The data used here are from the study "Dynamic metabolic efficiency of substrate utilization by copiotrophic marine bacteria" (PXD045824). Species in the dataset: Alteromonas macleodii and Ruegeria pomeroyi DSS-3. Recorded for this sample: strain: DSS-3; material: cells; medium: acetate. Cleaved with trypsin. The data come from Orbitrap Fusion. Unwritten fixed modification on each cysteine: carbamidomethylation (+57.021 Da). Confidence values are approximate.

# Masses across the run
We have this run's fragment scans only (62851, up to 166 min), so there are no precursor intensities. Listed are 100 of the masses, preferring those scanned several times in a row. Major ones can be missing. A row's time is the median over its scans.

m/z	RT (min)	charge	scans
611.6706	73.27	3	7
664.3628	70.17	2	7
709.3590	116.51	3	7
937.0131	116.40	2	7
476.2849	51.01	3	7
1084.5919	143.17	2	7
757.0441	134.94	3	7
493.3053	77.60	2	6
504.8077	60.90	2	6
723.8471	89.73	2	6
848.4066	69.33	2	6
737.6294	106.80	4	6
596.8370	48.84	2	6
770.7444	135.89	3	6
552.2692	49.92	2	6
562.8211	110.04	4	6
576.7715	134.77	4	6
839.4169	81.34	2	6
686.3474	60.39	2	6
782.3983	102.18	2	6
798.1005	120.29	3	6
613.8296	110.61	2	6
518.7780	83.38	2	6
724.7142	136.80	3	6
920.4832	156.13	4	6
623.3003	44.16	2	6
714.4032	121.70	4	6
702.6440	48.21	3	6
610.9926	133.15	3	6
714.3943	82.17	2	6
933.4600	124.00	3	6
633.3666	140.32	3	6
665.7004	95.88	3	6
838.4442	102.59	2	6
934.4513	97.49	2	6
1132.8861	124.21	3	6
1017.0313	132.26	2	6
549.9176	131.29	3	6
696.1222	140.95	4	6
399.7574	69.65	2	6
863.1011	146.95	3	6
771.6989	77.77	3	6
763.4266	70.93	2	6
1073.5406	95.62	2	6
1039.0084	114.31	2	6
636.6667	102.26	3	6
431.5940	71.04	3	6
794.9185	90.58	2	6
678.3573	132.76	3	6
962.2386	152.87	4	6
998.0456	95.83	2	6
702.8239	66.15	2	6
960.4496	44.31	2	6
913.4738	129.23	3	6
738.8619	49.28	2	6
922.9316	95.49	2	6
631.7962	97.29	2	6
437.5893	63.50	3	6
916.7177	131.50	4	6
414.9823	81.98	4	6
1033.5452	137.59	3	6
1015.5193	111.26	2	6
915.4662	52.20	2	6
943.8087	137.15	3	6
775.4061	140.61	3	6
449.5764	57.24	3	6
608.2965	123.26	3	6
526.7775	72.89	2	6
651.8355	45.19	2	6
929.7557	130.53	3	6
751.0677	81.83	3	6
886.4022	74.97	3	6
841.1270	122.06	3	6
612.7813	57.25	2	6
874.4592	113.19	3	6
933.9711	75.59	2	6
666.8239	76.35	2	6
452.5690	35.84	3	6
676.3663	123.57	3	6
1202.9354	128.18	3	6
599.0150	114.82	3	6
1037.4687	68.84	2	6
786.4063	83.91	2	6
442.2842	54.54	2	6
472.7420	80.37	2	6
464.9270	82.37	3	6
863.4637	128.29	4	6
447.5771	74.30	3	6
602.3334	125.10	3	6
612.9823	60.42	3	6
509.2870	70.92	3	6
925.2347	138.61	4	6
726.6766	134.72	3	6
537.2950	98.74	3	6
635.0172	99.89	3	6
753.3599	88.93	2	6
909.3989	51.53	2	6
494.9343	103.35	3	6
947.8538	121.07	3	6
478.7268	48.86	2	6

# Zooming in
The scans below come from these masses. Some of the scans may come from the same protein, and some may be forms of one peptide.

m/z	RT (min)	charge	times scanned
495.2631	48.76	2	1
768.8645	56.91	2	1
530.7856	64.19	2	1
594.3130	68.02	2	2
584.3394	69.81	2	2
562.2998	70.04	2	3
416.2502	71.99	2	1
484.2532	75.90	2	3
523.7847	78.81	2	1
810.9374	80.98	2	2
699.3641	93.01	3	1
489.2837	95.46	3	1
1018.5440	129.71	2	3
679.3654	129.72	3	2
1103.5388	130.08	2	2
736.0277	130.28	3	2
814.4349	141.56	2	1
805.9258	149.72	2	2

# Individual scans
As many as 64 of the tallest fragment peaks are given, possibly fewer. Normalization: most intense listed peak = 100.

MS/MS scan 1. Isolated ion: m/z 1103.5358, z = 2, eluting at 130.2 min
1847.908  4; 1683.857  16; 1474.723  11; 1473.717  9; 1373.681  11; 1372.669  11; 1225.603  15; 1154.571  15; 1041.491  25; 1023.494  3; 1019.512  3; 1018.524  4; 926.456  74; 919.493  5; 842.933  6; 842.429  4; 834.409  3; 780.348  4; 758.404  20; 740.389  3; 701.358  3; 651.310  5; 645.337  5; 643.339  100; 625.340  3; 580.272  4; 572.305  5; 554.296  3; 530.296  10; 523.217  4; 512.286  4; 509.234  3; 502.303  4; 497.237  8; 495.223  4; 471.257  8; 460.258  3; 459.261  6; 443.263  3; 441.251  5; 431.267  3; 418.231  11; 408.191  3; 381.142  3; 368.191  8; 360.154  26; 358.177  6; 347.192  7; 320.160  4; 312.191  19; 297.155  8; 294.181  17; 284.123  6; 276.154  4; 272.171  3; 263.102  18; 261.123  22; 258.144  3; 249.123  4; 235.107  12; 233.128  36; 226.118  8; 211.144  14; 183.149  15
Peptide call: DFPYPLTFALDPADPQAAEK 0.99
Source protein: YibQ protein (SPO2148, Q5LRI0)
Matched peaks:
| m/z | ion |
|---|---|
| 643.339 | y6 |
| 926.456 | y9 |
| 233.128 | internal PY-CO |
| 360.154 | b3 |
| 1041.491 | y10 |
| 261.123 | internal PY |
| 312.191 | internal PLT |
| 263.102 | b2 |
| 294.181 | internal PLT-H2O |
| 1683.857 | y16 |
| 183.149 | internal PL-CO |
| 1154.571 | y11 |
| 1225.603 | y12 |
| 211.144 | internal PL |
| 235.107 | a2 |
| 418.231 | y4 |
| 1373.681 | y13 isotope |
| 1372.669 | y13 |
| 1474.723 | y14 isotope |
| 530.296 | internal PLTFA |
| 1473.717 | y14 |
| 226.118 | internal PQ |
| 471.257 | internal PYPL |
| 368.191 | internal PQAA |
| 297.155 | internal PQA |
| 497.237 | internal PQAAE |
| 347.192 | y3 |
| 358.177 | internal PYP |
| 842.933 | y16^2 isotope |
| 459.261 | internal PLTF |
| 284.123 | internal DPA |
| 572.305 | internal PYPLT |
| 249.123 | internal TF |
| 320.160 | internal TFA |
| 580.272 | internal PADPQA |
| 523.217 | b4 |
| 276.154 | y2 |
| 842.429 | y16^2 |
| 495.223 | a4 |
| 408.191 | internal FPY |
| 258.144 | y2-H2O |
| 509.234 | internal PADPQ |
| 834.409 | b7 |

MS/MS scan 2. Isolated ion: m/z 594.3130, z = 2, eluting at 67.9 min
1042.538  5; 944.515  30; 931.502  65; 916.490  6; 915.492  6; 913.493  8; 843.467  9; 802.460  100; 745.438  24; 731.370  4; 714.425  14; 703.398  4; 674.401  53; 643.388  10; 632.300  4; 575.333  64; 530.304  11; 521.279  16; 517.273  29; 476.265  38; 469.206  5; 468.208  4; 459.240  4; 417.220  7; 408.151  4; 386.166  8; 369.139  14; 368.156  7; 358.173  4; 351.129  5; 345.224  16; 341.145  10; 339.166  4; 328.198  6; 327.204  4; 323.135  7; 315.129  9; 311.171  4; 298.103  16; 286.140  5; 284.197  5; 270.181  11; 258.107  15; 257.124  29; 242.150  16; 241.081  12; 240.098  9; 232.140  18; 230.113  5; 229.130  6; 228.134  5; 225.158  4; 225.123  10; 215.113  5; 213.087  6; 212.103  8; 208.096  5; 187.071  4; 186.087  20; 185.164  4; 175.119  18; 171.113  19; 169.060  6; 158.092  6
Peptide call: AGQEGAVVMLGR 0.99
Source protein: YibQ protein (SPO2148, Q5LRI0)
Matched peaks:
| m/z | ion |
|---|---|
| 802.460 | y8 |
| 931.502 | y9 |
| 575.333 | y5 |
| 674.401 | y6 |
| 476.265 | y4 |
| 257.124 | b3 |
| 745.438 | y7 |
| 186.087 | internal GQ |
| 171.113 | internal AV |
| 232.140 | y2 |
| 175.119 | y1 |
| 521.279 | y10-H2O^2 |
| 345.224 | y3 |
| 258.107 | internal QE |
| 369.139 | b4-NH3 |
| 270.181 | internal AVV |
| 240.098 | b3-NH3 |
| 315.129 | internal GQE |
| 913.493 | y9-H2O |
| 386.166 | b4 |
| 368.156 | b4-H2O |
| 328.198 | y3-NH3 |
| 169.060 | internal EG-H2O |
| 229.130 | a3 |
| 158.092 | y1-NH3 |
| 228.134 | internal GAV |
| 215.113 | y2-NH3 |
| 1042.538 | y10-NH3 |
| 230.113 | internal QE-CO |
| 327.204 | internal GAVV |
| 459.240 | y4-NH3 |
| 187.071 | internal EG |
| 358.173 | a4 |
Another precursor seems to contribute: LQTEALLNQR, charge 2, m/z 593.33; its peaks: b2 242.150, y3 417.220, y4 530.304, y5 643.388, y6 714.425, y7 843.467, y8 944.515

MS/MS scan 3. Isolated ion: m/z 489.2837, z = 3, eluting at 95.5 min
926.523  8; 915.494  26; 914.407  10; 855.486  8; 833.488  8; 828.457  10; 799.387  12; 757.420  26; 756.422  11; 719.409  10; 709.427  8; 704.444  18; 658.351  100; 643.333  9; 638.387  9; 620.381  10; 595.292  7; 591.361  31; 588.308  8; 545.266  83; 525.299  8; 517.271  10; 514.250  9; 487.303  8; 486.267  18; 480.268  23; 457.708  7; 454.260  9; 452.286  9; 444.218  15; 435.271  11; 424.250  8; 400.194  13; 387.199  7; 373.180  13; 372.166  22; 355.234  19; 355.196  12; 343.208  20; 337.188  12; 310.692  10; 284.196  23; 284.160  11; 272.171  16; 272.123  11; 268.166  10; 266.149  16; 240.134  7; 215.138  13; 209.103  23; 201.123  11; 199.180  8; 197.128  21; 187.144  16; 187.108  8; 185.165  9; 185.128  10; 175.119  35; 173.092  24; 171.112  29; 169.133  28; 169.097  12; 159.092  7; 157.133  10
Peptide call: VALAPVSAVLTRDPG 0.99
Source protein: YibQ protein (SPO2148, Q5LRI0)
Matched peaks:
| m/z | ion |
|---|---|
| 658.351 | y6 |
| 545.266 | y5 |
| 171.112 | b2 |
| 915.494 | y9 |
| 757.420 | y7 |
| 173.092 | y2 |
| 284.196 | b3 |
| 355.234 | b4 |
| 486.267 | internal LTRD |
| 266.149 | internal PVS-H2O |
| 444.218 | y4 |
| 373.180 | internal TRD |
| 355.196 | internal APVS |
| 284.160 | internal PVS |
| 620.381 | b7-H2O |
| 828.457 | y8 |
| 268.166 | internal APV |
| 638.387 | b7 |
| 452.286 | b5 |
| 709.427 | b8 |
Another precursor seems to contribute: AHYPAATTLLDGFDHAPR, charge 4, m/z 489.00; its peaks: y1 175.119, b2 209.103, y2 272.171, y3 343.208, b3 372.166, y4 480.268, y5 595.292, y7 799.387, y8 914.407

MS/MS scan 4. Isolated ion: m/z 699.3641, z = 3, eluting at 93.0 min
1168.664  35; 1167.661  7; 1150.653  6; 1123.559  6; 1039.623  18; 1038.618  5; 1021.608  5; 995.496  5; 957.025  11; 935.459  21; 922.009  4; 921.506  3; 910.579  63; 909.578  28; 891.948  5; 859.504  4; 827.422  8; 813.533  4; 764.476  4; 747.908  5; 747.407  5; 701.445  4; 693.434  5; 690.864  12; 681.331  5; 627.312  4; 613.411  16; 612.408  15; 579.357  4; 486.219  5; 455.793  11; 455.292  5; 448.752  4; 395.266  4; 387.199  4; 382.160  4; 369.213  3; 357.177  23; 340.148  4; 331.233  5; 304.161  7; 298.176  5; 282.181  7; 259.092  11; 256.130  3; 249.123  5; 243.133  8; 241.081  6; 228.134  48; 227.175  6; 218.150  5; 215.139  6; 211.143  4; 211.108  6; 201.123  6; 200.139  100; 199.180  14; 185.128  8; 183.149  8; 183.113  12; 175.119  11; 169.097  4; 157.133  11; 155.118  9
Peptide call: LLSECLGAGALDRLPPEER 0.90
Source protein: Ribosomal RNA small subunit methyltransferase B, putative (SPO3376, Q5LN36)
Matched peaks:
| m/z | ion |
|---|---|
| 935.459 | y17^2 |
| 199.180 | a2 |
| 690.864 | y13^2 |
| 175.119 | y1 |
| 827.422 | y15^2 |
| 304.161 | y2 |
| 227.175 | b2 |
| 747.908 | y14^2 isotope |
| 747.407 | y14^2 |
| 891.948 | y16^2 |
| 627.312 | y5 |
| 448.752 | y7^2 |
Another precursor seems to contribute: NIEEPISPALLAK, charge 2, m/z 697.90; its peaks: y2 218.150, b2 228.134, y3 331.233, b3 357.177, b4 486.219, y6 612.408, y9 909.578, y10 1038.618, y11 1167.661

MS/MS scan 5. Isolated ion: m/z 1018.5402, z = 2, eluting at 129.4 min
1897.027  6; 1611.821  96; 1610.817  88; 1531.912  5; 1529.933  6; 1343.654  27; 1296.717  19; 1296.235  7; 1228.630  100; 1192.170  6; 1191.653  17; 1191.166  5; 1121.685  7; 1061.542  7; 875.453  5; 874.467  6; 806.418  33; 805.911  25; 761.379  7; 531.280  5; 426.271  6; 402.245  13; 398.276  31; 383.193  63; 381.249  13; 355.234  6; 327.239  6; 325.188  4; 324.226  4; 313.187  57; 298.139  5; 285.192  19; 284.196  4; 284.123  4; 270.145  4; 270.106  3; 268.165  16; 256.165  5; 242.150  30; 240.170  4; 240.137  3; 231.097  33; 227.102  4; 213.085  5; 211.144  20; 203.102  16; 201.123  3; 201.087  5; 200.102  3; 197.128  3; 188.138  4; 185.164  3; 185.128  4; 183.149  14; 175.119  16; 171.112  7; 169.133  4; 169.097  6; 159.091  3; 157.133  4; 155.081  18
Peptide call: AALGLPGIDPAWITEEGGLR 0.99
Source protein: Ribosomal RNA small subunit methyltransferase B, putative (SPO3376, Q5LN36)
Matched peaks:
| m/z | ion |
|---|---|
| 1228.630 | y11 |
| 1611.821 | y15 isotope |
| 1610.817 | y15 |
| 383.193 | internal PGID |
| 313.187 | b4 |
| 806.418 | y15^2 isotope |
| 398.276 | a5 |
| 242.150 | internal ALG |
| 1343.654 | y12 |
| 805.911 | y15^2 |
| 285.192 | a4 |
| 268.165 | internal GLP |
| 175.119 | y1 |
| 402.245 | y4 |
| 381.249 | internal LGLP |
| 761.379 | y7 |
| 426.271 | b5 |
| 874.467 | y8 |
| 355.234 | internal ALGL |
| 256.165 | b3 |
| 284.123 | internal DPA |
| 325.188 | internal GLPG |
| 284.196 | internal LGL |
| 159.091 | immonium W |

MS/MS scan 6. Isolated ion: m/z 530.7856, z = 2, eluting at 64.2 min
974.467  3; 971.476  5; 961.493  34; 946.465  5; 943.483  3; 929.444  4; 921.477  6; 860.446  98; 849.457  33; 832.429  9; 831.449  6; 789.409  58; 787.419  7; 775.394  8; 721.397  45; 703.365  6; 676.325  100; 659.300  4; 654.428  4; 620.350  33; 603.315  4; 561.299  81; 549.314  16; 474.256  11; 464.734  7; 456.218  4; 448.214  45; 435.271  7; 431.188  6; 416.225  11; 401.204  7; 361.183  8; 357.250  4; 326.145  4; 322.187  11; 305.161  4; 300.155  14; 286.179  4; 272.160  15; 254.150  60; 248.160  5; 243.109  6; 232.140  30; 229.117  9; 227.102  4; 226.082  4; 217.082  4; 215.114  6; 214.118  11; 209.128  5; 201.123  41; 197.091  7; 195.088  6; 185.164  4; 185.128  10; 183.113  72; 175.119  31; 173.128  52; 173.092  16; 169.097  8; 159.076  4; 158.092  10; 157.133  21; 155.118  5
Peptide call: VTALDISEGR 0.99
Source protein: Ribosomal RNA small subunit methyltransferase B, putative (SPO3376, Q5LN36)
Matched peaks:
| m/z | ion |
|---|---|
| 676.325 | y6 |
| 860.446 | y8 |
| 561.299 | y5 |
| 183.113 | b2-H2O |
| 254.150 | b3-H2O |
| 789.409 | y7 |
| 173.128 | a2 |
| 448.214 | y4 |
| 201.123 | b2 |
| 961.493 | y9 |
| 175.119 | y1 |
| 232.140 | y2 |
| 157.133 | internal AL-CO |
| 173.092 | internal TA |
| 272.160 | b3 |
| 300.155 | internal ALD |
| 158.092 | y1-NH3 |
| 185.128 | internal AL |
| 229.117 | internal LD |
| 361.183 | y3 |
| 401.204 | internal TALD |
| 431.188 | y4-NH3 |
| 215.114 | y2-NH3 |
| 217.082 | internal SE |
| 659.300 | y6-NH3 |
| 943.483 | y9-H2O |

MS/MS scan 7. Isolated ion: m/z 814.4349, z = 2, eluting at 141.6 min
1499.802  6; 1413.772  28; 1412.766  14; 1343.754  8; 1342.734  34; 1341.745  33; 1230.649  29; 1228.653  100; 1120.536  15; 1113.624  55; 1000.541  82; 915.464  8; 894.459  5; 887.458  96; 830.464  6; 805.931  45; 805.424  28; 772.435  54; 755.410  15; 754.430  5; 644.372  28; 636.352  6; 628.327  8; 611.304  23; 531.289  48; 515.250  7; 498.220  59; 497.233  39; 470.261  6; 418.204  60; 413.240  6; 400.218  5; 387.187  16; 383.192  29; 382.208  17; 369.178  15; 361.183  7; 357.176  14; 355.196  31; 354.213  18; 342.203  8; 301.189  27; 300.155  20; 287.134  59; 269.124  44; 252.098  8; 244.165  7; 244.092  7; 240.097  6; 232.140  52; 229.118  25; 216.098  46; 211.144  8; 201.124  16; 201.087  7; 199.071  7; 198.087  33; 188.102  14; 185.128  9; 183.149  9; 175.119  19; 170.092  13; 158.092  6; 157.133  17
Peptide call: QSAIDLLDQILGEGR 0.99
Source protein: Ribosomal RNA small subunit methyltransferase B, putative (SPO3376, Q5LN36)
Matched peaks:
| m/z | ion |
|---|---|
| 1228.653 | y11 |
| 887.458 | y8 |
| 1000.541 | y9 |
| 418.204 | y4 |
| 498.220 | b5-NH3 |
| 287.134 | b3 |
| 1113.624 | y10 |
| 772.435 | y7 |
| 232.140 | y2 |
| 531.289 | y5 |
| 216.098 | b2 |
| 805.931 | p-NH3^2 |
| 269.124 | b3-H2O |
| 497.233 | b5-H2O |
| 1341.745 | y12 |
| 198.087 | b2-H2O |
| 383.192 | b4-NH3 |
| 805.424 | p-H2O^2 |
| 644.372 | y6 |
| 229.118 | internal ID |
| 611.304 | b6-NH3 |
| 300.155 | internal AID |
| 175.119 | y1 |
| 157.133 | internal AI-CO |
| 382.208 | b4-H2O |
| 387.187 | internal SAID |
| 201.124 | internal ID-CO |
| 755.410 | y7-NH3 |
| 1412.766 | y13 |
| 357.176 | internal LDQ |
| 188.102 | a2 |
| 185.128 | internal AI |
| 628.327 | b6 |
| 342.203 | internal IDL |
| 199.071 | b2-NH3 |
| 515.250 | b5 |
| 244.092 | internal DQ |
| 361.183 | y3 |
| 413.240 | internal AIDL |
| 158.092 | y1-NH3 |
| 470.261 | internal LLDQ |
| 1499.802 | y14 |
| 400.218 | b4 |
| 754.430 | y7-H2O |

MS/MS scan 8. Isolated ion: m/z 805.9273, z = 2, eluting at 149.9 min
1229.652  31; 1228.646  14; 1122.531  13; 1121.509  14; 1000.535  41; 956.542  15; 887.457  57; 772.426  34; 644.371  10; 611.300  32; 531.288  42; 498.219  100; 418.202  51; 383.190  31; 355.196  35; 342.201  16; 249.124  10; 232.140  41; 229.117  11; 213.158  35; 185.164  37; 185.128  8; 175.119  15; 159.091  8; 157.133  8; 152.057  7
Relative to scan 7, this peptide measures about 17.02 Da lighter. The peaks in common include scan 7's y2, y4, y5, y6, y7, y8, y9 and y11. Moved by the same mass: that scan's b6 to 611.300.
Peptide call: (pyro)-QSAIDLLDQILGEGR 0.90
Source protein: Ribosomal RNA small subunit methyltransferase B, putative (SPO3376, Q5LN36)
Matched peaks:
| m/z | ion |
|---|---|
| 498.219 | b5 |
| 887.457 | y8 |
| 418.202 | y4 |
| 531.288 | y5 |
| 1000.535 | y9 |
| 232.140 | y2 |
| 355.196 | a4 |
| 772.426 | y7 |
| 611.300 | b6 |
| 383.190 | b4 |
| 342.201 | internal IDL |
| 175.119 | y1 |
| 1228.646 | y11 |
| 229.117 | internal ID |
| 644.371 | y6 |
| 157.133 | internal AI-CO |
| 185.128 | internal AI |

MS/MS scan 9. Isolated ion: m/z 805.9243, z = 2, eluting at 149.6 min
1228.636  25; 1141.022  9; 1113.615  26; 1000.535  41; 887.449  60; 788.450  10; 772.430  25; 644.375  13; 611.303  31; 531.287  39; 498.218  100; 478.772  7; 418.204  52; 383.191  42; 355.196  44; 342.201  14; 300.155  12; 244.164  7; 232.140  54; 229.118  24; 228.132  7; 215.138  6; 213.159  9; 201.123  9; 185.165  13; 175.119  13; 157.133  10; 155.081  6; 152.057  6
Same precursor as scan 8 and at about the same time. Shared peaks include that scan's y2, y4, y5, y6, y7, y8, y9 and y11.
Peptide call: (pyro)-QSAIDLLDQILGEGR 0.99
Source protein: Ribosomal RNA small subunit methyltransferase B, putative (SPO3376, Q5LN36)
Matched peaks:
| m/z | ion |
|---|---|
| 498.218 | b5 |
| 887.449 | y8 |
| 232.140 | y2 |
| 418.204 | y4 |
| 355.196 | a4 |
| 383.191 | b4 |
| 1000.535 | y9 |
| 531.287 | y5 |
| 611.303 | b6 |
| 1113.615 | y10 |
| 772.430 | y7 |
| 1228.636 | y11 |
| 229.118 | internal ID |
| 342.201 | internal IDL |
| 644.375 | y6 |
| 175.119 | y1 |
| 300.155 | internal AID |
| 201.123 | internal ID-CO |

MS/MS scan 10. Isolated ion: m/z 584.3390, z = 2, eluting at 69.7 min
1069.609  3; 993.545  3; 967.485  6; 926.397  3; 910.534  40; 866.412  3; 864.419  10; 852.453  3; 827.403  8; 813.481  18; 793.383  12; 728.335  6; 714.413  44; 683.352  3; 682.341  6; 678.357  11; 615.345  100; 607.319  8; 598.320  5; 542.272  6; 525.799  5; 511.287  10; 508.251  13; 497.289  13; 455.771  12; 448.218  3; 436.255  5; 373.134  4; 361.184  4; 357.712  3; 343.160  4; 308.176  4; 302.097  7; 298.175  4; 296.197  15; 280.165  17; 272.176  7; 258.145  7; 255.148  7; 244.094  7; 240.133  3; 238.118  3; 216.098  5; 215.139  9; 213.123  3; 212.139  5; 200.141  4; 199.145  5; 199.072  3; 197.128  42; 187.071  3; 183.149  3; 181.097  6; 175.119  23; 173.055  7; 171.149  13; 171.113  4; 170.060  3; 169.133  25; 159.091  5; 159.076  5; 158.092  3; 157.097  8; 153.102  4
Peptide call: VGTPVVPLTER 0.99
Source protein: YibQ protein (SPO2148, Q5LRI0)
Matched peaks:
| m/z | ion |
|---|---|
| 615.345 | y5 |
| 714.413 | y6 |
| 197.128 | internal PV |
| 910.534 | y8 |
| 169.133 | internal PV-CO |
| 175.119 | y1 |
| 813.481 | y7 |
| 280.165 | internal TPV-H2O |
| 296.197 | internal PVV |
| 171.149 | internal VV-CO |
| 497.289 | y9-H2O^2 |
| 455.771 | y8^2 |
| 215.139 | internal LT |
| 157.097 | b2 |
| 258.145 | b3 |
| 159.076 | internal GT |
| 525.799 | y10-H2O^2 |
| 598.320 | y5-NH3 |
| 436.255 | b5-H2O |
| 199.145 | internal VV |
| 308.176 | y5^2 |
| 298.175 | internal TPV |
| 158.092 | y1-NH3 |
| 357.712 | y6^2 |
| 240.133 | b3-H2O |

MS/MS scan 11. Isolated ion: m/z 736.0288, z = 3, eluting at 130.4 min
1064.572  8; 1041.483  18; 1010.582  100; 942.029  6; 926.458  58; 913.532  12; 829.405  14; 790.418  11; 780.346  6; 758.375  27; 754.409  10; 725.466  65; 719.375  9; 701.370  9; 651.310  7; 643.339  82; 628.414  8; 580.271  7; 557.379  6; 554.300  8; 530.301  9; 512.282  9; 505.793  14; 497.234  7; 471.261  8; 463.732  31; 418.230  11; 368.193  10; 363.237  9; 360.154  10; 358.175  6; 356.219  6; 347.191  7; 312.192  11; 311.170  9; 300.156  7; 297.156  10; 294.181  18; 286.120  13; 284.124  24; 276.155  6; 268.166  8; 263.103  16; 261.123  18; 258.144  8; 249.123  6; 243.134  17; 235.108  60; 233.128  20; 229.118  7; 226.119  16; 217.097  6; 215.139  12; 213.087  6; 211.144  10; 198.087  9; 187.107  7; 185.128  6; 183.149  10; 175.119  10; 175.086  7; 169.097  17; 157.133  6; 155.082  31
The same neutral mass as scan 1, at another charge and at about the same time. Shared peaks include scan 1's b2, b3, y2, y3, y4, y6, y9 and y10.
Peptide call: DFPYPLTFALDPADPQAAEK 0.99
Source protein: YibQ protein (SPO2148, Q5LRI0)
Matched peaks:
| m/z | ion |
|---|---|
| 643.339 | y6 |
| 235.108 | a2 |
| 926.458 | y9 |
| 463.732 | y9^2 |
| 758.375 | y7 |
| 284.124 | internal DPA |
| 294.181 | internal PLT-H2O |
| 1041.483 | y10 |
| 263.103 | b2 |
| 829.405 | y8 |
| 418.230 | y4 |
| 312.192 | internal PLT |
| 297.156 | internal PQA |
| 368.193 | internal PQAA |
| 360.154 | b3 |
| 719.375 | internal PYPLTF |
| 530.301 | internal PLTFA |
| 471.261 | internal PYPL |
| 258.144 | y2-H2O |
| 347.191 | y3 |
| 497.234 | internal PQAAE |
| 300.156 | internal ALD |
| 580.271 | internal PADPQA |
| 276.155 | y2 |
| 358.175 | internal PYP |
Another precursor seems to contribute: LELANGGVIGGTIPGMPAVLLGR, charge 3, m/z 735.75; its peaks: y1 175.119, b2 243.134, b3 356.219, y5 557.379, y6 628.414, y7 725.466, b8 754.409, y9 913.532, y10 1010.582

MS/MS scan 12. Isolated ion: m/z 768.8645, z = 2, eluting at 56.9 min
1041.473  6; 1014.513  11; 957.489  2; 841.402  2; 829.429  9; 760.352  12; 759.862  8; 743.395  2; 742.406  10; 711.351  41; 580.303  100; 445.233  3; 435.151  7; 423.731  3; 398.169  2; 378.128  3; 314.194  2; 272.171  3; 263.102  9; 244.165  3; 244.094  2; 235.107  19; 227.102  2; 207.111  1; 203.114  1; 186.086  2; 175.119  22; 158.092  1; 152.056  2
Peptide call: DFDGAGQSPTVMRR 0.90
Source protein: YibQ protein (SPO2148, Q5LRI0)
Matched peaks:
| m/z | ion |
|---|---|
| 580.303 | y11^2 |
| 711.351 | y13^2 |
| 175.119 | y1 |
| 235.107 | a2 |
| 760.352 | p-NH3^2 |
| 1014.513 | y9-NH3 |
| 742.406 | y6-NH3 |
| 829.429 | y7-NH3 |
| 263.102 | b2 |
| 759.862 | p-H2O^2 |
| 435.151 | b4 |
| 423.731 | y7^2 |
| 445.233 | y3-NH3 |
| 378.128 | b3 |
| 957.489 | y8-NH3 |
| 314.194 | y2-NH3 |
| 186.086 | internal GQ |
| 244.094 | internal DGA |
| 158.092 | y1-NH3 |

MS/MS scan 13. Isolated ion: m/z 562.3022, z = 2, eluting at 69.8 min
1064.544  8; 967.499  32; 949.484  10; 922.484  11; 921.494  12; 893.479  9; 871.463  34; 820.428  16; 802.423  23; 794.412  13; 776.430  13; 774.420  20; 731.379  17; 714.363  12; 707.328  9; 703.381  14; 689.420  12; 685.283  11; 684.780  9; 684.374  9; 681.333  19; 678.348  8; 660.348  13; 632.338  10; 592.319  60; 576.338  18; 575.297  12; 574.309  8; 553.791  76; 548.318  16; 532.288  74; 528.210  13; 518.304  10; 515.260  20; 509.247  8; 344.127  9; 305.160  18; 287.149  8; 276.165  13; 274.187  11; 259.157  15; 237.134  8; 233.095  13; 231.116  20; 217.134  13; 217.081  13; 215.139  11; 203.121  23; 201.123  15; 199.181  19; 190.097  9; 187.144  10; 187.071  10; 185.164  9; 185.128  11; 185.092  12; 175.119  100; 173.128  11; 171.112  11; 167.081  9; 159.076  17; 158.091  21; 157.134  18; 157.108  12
Peptide call: RFLDQAAFR 0.99
Source protein: YibQ protein (SPO2148, Q5LRI0)
Matched peaks:
| m/z | ion |
|---|---|
| 175.119 | y1 |
| 553.791 | p-NH3^2 |
| 532.288 | b4 |
| 592.319 | y5 |
| 967.499 | y8 |
| 802.423 | b7 |
| 158.091 | y1-NH3 |
| 515.260 | b4-NH3 |
| 774.420 | a7 |
| 305.160 | y2-NH3 |
| 731.379 | b6 |
| 820.428 | y7 |
| 660.348 | b5 |
| 575.297 | y5-NH3 |
| 714.363 | b6-NH3 |
| 921.494 | a8 |
| 157.108 | y1-H2O |
| 949.484 | b8 |
| 287.149 | b2-NH3 |
Another precursor seems to contribute: MVVLATGGYGR, charge 2, m/z 562.30; its peaks: b2 231.116, y5 509.247, y7 681.333, y8 794.412, y9 893.479

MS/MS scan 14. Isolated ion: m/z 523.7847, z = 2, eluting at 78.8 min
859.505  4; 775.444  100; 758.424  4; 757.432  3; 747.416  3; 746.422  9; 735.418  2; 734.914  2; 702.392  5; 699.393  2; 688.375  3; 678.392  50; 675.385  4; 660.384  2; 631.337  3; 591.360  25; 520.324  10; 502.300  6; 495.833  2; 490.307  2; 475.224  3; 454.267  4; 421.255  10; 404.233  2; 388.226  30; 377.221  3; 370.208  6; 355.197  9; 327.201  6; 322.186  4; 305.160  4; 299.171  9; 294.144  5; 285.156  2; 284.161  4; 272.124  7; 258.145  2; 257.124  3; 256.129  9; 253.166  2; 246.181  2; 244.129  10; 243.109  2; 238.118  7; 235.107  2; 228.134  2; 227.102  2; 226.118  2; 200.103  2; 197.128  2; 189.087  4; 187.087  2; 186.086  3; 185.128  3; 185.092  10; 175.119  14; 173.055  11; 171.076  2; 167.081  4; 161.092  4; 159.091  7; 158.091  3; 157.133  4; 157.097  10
Peptide call: DGVPSAVVFR 0.99
Source protein: YibQ protein (SPO2148, Q5LRI0)
Matched peaks:
| m/z | ion |
|---|---|
| 775.444 | y7 |
| 678.392 | y6 |
| 388.226 | y7^2 |
| 591.360 | y5 |
| 175.119 | y1 |
| 173.055 | b2 |
| 185.092 | internal PS |
| 421.255 | y3 |
| 157.097 | internal GV |
| 244.129 | a3 |
| 520.324 | y4 |
| 355.197 | internal VPSA |
| 256.129 | internal PSA |
| 238.118 | internal PSA-H2O |
| 272.124 | b3 |
| 305.160 | y2-NH3 |
| 167.081 | internal PS-H2O |
| 758.424 | y7-NH3 |
| 322.186 | y2 |
| 454.267 | internal PSAVV |
| 284.161 | internal VPS |
| 757.432 | y7-H2O |
| 158.091 | y1-NH3 |
| 197.128 | internal VP |
| 258.145 | internal SAV |
| 660.384 | y6-H2O |
Another precursor seems to contribute: STIANALMVK, charge 2, m/z 524.30; its peaks: b2 189.087, y2 246.181, y3 377.221, y4 490.307, y6 675.385, y7 746.422, y8 859.505

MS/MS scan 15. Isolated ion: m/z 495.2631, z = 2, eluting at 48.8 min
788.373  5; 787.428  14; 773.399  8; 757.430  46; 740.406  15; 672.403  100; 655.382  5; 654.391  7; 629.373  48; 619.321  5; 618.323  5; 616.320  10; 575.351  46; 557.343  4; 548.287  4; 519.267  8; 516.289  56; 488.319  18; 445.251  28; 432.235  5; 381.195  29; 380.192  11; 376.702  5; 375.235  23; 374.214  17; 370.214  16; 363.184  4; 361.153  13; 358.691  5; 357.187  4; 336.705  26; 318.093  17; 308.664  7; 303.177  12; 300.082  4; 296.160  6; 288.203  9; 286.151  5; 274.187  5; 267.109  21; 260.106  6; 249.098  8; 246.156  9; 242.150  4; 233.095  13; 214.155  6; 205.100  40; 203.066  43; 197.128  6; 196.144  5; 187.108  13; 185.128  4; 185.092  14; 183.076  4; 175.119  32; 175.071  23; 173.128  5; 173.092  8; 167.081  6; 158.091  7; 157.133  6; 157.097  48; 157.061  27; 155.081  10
Peptide call: TMQLAAAGAR 0.99
Source protein: Ribosomal RNA small subunit methyltransferase B, putative (SPO3376, Q5LN36)
Matched peaks:
| m/z | ion |
|---|---|
| 516.289 | y6 |
| 629.373 | y7 |
| 757.430 | y8 |
| 205.100 | a2 |
| 175.119 | y1 |
| 445.251 | y5 |
| 374.214 | y4 |
| 740.406 | y8-NH3 |
| 233.095 | b2 |
| 361.153 | b3 |
| 303.177 | y3 |
| 246.156 | y2 |
| 158.091 | y1-NH3 |
| 286.151 | y3-NH3 |
| 357.187 | y4-NH3 |
Another precursor seems to contribute: SDDPSLTVR, charge 2, m/z 495.25; its peaks: b2 203.066, y2 274.187, b3 318.093, y3 375.235, y4 488.319, y5 575.351, y6 672.403, y7 787.428

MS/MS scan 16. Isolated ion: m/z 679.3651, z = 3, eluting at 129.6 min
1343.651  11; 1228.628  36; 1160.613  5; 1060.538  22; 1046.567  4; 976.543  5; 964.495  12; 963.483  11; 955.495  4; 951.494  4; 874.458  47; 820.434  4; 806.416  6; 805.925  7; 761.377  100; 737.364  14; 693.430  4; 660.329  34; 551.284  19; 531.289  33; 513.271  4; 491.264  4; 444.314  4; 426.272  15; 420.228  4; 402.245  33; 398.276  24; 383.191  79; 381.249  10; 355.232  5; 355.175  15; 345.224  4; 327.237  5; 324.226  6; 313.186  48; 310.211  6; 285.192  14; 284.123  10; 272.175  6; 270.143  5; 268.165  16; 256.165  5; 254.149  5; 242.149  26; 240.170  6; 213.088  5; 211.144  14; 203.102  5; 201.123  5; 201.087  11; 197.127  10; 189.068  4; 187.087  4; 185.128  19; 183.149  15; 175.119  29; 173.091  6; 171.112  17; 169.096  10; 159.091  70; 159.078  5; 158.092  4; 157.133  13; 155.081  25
Same neutral mass as scan 5, at another charge and at about the same time. Recurring here: that scan's b4, b5, y1, y4, y7, y8, y11 and y12.
Peptide call: AALGLPGIDPAWITEEGGLR 0.99
Source protein: Ribosomal RNA small subunit methyltransferase B, putative (SPO3376, Q5LN36)
Matched peaks:
| m/z | ion |
|---|---|
| 761.377 | y7 |
| 383.191 | internal PGID |
| 159.091 | immonium W |
| 313.186 | b4 |
| 874.458 | y8 |
| 1228.628 | y11 |
| 660.329 | y6 |
| 531.289 | y5 |
| 402.245 | y4 |
| 175.119 | y1 |
| 242.149 | internal ALG |
| 155.081 | internal PG |
| 398.276 | a5 |
| 1060.538 | y9 |
| 185.128 | internal AL |
| 551.284 | internal PGIDPA |
| 171.112 | internal LG |
| 268.165 | internal GLP |
| 426.272 | b5 |
| 183.149 | internal LP-CO |
| 355.175 | internal PAW |
| 285.192 | a4 |
| 211.144 | internal LP |
| 157.133 | internal AL-CO |
| 1343.651 | y12 |
| 284.123 | internal DPA |
| 169.096 | internal PA |
| 381.249 | internal LGLP |
| 976.543 | b11 |
| 256.165 | b3 |
| 213.088 | internal DP |
| 355.232 | internal ALGL |
| 513.271 | y5-H2O |
| 158.092 | y1-NH3 |
| 345.224 | y3 |
| 693.430 | b8 |

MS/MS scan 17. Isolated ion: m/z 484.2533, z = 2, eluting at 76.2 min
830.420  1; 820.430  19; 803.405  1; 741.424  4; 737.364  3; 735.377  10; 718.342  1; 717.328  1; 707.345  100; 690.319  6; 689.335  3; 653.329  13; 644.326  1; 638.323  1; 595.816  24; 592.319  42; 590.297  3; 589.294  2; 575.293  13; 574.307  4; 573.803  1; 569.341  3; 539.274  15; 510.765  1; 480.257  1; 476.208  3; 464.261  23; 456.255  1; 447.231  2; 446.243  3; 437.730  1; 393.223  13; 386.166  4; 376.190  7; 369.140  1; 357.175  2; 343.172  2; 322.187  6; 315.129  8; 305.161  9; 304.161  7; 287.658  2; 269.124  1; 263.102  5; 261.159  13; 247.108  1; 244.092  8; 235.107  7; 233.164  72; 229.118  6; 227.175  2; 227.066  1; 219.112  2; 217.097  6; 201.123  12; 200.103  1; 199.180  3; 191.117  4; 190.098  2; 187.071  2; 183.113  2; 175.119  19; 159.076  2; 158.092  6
Against scan 13, the neutral mass is about 156.10 Da lighter. Shared peaks include scan 13's y1, y5 and y7. Shifted by that mass: scan 13's b4 to 376.190 (b3 here).
Peptide call: FLDQAAFR 0.99
Source protein: YibQ protein (SPO2148, Q5LRI0)
Matched peaks:
| m/z | ion |
|---|---|
| 707.345 | y6 |
| 233.164 | a2 |
| 592.319 | y5 |
| 464.261 | y4 |
| 175.119 | y1 |
| 820.430 | y7 |
| 393.223 | y3 |
| 261.159 | b2 |
| 201.123 | internal LD-CO |
| 305.161 | y2-NH3 |
| 315.129 | internal DQA |
| 244.092 | internal DQ |
| 376.190 | b3 |
| 322.187 | y2 |
| 229.118 | internal LD |
| 690.319 | y6-NH3 |
| 158.092 | y1-NH3 |
| 386.166 | internal DQAA |
| 191.117 | internal AF-CO |
| 689.335 | y6-H2O |
| 447.231 | y4-NH3 |
| 219.112 | internal AF |
| 357.175 | internal LDQ |
| 200.103 | internal QA |
| 803.405 | y7-NH3 |

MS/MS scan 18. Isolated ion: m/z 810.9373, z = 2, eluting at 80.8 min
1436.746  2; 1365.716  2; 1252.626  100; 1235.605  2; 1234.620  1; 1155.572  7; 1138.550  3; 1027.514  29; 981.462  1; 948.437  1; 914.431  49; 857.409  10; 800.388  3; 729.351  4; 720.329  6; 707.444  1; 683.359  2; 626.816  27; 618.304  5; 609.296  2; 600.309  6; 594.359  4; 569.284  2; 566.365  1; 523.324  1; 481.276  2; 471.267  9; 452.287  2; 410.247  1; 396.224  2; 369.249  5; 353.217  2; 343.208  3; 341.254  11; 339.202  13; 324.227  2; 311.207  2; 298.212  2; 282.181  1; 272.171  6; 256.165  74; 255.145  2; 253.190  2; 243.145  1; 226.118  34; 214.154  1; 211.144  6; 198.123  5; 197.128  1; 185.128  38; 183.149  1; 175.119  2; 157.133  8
Peptide call: IAALPQIGGAEEGAAPR 0.99
Source protein: YibQ protein (SPO2148, Q5LRI0)
Matched peaks:
| m/z | ion |
|---|---|
| 1252.626 | y13 |
| 256.165 | b3 |
| 914.431 | y10 |
| 185.128 | b2 |
| 226.118 | internal PQ |
| 1027.514 | y11 |
| 626.816 | y13^2 |
| 339.202 | internal LPQ |
| 341.254 | a4 |
| 857.409 | y9 |
| 471.267 | y5 |
| 157.133 | a2 |
| 1155.572 | y12 |
| 211.144 | internal LP |
| 272.171 | y2 |
| 600.309 | y6 |
| 618.304 | y13-NH3^2 |
| 369.249 | b4 |
| 198.123 | internal PQ-CO |
| 729.351 | y7 |
| 594.359 | b6 |
| 343.208 | y3 |
| 1138.550 | y12-NH3 |
| 800.388 | y8 |
| 683.359 | y14^2 |
| 569.284 | y12-H2O^2 |
| 1235.605 | y13-NH3 |
| 255.145 | y2-NH3 |
| 175.119 | y1 |
| 353.217 | internal AALP |
| 452.287 | internal LPQI |
| 396.224 | internal PQIG |
| 1365.716 | y14 |
| 1436.746 | y15 |
| 1234.620 | y13-H2O |
| 183.149 | internal LP-CO |
| 566.365 | a6 |
| 282.181 | internal ALP |
| 707.444 | b7 |

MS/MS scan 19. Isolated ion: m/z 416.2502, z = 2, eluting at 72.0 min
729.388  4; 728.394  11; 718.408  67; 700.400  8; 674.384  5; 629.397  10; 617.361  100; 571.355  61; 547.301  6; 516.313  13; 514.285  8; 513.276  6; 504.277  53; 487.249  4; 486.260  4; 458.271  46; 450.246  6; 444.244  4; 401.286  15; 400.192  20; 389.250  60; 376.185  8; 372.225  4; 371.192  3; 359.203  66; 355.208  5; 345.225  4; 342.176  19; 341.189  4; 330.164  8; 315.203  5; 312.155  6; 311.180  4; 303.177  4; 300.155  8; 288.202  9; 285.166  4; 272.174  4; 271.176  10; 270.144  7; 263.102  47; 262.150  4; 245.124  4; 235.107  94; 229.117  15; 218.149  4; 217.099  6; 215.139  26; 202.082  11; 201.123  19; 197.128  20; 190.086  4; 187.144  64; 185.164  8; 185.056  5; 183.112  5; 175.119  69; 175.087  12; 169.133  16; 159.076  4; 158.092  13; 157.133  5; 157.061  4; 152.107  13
Peptide call: LTLDTLR 0.98
Source protein: Ribosomal RNA small subunit methyltransferase B, putative (SPO3376, Q5LN36)
Matched peaks:
| m/z | ion |
|---|---|
| 617.361 | y5 |
| 175.119 | y1 |
| 718.408 | y6 |
| 187.144 | a2 |
| 389.250 | y3 |
| 504.277 | y4 |
| 215.139 | b2 |
| 197.128 | b2-H2O |
| 201.123 | internal LD-CO |
| 229.117 | internal LD |
| 158.092 | y1-NH3 |
| 271.176 | y2-NH3 |
| 288.202 | y2 |
| 330.164 | internal TLD |
| 700.400 | y6-H2O |
| 312.155 | internal TLD-H2O |
| 372.225 | y3-NH3 |
| 487.249 | y4-NH3 |
Another precursor seems to contribute: DFLVPSR, charge 2, m/z 417.23; its peaks: y2 262.150, b2 263.102, y3 359.203, b3 376.185, y4 458.271, y5 571.355

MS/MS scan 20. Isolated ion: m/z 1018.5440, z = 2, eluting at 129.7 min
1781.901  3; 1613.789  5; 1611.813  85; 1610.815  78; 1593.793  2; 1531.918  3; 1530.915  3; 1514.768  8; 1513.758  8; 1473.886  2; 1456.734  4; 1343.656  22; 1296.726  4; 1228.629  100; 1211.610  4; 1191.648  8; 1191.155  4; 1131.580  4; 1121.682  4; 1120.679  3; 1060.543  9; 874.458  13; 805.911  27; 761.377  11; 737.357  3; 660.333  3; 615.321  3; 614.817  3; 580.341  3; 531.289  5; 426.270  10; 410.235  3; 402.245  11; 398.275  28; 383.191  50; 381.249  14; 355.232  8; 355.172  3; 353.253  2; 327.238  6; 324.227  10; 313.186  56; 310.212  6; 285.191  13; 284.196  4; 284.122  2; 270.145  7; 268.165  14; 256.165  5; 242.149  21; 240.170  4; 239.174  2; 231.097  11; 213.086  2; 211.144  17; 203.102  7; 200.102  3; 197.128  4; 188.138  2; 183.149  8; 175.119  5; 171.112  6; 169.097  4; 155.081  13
Same neutral mass as scan 16, in a different charge state and at about the same time. Shared peaks include that scan's y4, y5, y6, y7, y8, y9, y11 and y12.
Peptide call: AALGLPGIDPAWITEEGGLR 0.99
Source protein: Ribosomal RNA small subunit methyltransferase B, putative (SPO3376, Q5LN36)
Matched peaks:
| m/z | ion |
|---|---|
| 1228.629 | y11 |
| 1611.813 | y15 isotope |
| 1610.815 | y15 |
| 313.186 | b4 |
| 383.191 | internal PGID |
| 398.275 | a5 |
| 805.911 | y15^2 |
| 1343.656 | y12 |
| 242.149 | internal ALG |
| 211.144 | internal LP |
| 268.165 | internal GLP |
| 381.249 | internal LGLP |
| 285.191 | a4 |
| 874.458 | y8 |
| 155.081 | internal PG |
| 761.377 | y7 |
| 231.097 | internal TE |
| 402.245 | y4 |
| 426.270 | b5 |
| 1060.543 | y9 |
| 1514.768 | y14 isotope |
| 183.149 | internal LP-CO |
| 355.232 | internal ALGL |
| 1513.758 | y14 |
| 203.102 | internal TE-CO |
| 171.112 | internal LG |
| 531.289 | y5 |
| 256.165 | b3 |
| 175.119 | y1 |
| 1456.734 | y13 |
| 1131.580 | y10 |
| 284.196 | internal LGL |
| 1211.610 | y11-NH3 |
| 169.097 | internal PA |
| 580.341 | b7 |
| 615.321 | y11^2 isotope |
| 660.333 | y6 |
| 614.817 | y11^2 |
| 213.086 | internal DP |
| 1593.793 | y15-NH3 |
| 284.122 | internal DPA |

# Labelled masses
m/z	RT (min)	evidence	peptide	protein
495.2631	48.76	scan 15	TMQLAAAGAR	Ribosomal RNA small subunit methyltransferase B, putative (Q5LN36)
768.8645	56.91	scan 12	DFDGAGQSPTVMRR	YibQ protein (Q5LRI0)
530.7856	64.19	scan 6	VTALDISEGR	Ribosomal RNA small subunit methyltransferase B, putative (Q5LN36)
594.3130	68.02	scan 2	AGQEGAVVMLGR	YibQ protein (Q5LRI0)
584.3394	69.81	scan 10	VGTPVVPLTER	YibQ protein (Q5LRI0)
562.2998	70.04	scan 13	RFLDQAAFR	YibQ protein (Q5LRI0)
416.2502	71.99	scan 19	LTLDTLR	Ribosomal RNA small subunit methyltransferase B, putative (Q5LN36)
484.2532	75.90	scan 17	FLDQAAFR	YibQ protein (Q5LRI0)
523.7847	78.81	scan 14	DGVPSAVVFR	YibQ protein (Q5LRI0)
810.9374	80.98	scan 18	IAALPQIGGAEEGAAPR	YibQ protein (Q5LRI0)
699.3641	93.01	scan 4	LLSECLGAGALDRLPPEER	Ribosomal RNA small subunit methyltransferase B, putative (Q5LN36)
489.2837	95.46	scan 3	VALAPVSAVLTRDPG	YibQ protein (Q5LRI0)
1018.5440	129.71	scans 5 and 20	AALGLPGIDPAWITEEGGLR	Ribosomal RNA small subunit methyltransferase B, putative (Q5LN36)
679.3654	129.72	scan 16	AALGLPGIDPAWITEEGGLR	Ribosomal RNA small subunit methyltransferase B, putative (Q5LN36)
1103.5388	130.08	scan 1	DFPYPLTFALDPADPQAAEK	YibQ protein (Q5LRI0)
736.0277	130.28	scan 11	DFPYPLTFALDPADPQAAEK	YibQ protein (Q5LRI0)
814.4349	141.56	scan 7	QSAIDLLDQILGEGR	Ribosomal RNA small subunit methyltransferase B, putative (Q5LN36)
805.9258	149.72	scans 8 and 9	(pyro)-QSAIDLLDQILGEGR	Ribosomal RNA small subunit methyltransferase B, putative (Q5LN36)

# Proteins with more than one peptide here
- Scans 1, 2, 3, 10, 11, 12, 13, 14, 17 and 18: 9 peptides of YibQ protein (SPO2148, Q5LRI0). These scans cover residues 218-245, 295-314, 403-446 and 467-481 of its 481 residues.
- Scans 4, 5, 6, 7, 8, 9, 15, 16, 19 and 20: 6 peptides of Ribosomal RNA small subunit methyltransferase B, putative (SPO3376, Q5LN36). These scans cover residues 10-43, 49-55, 243-262 and 376-395 of its 423 residues.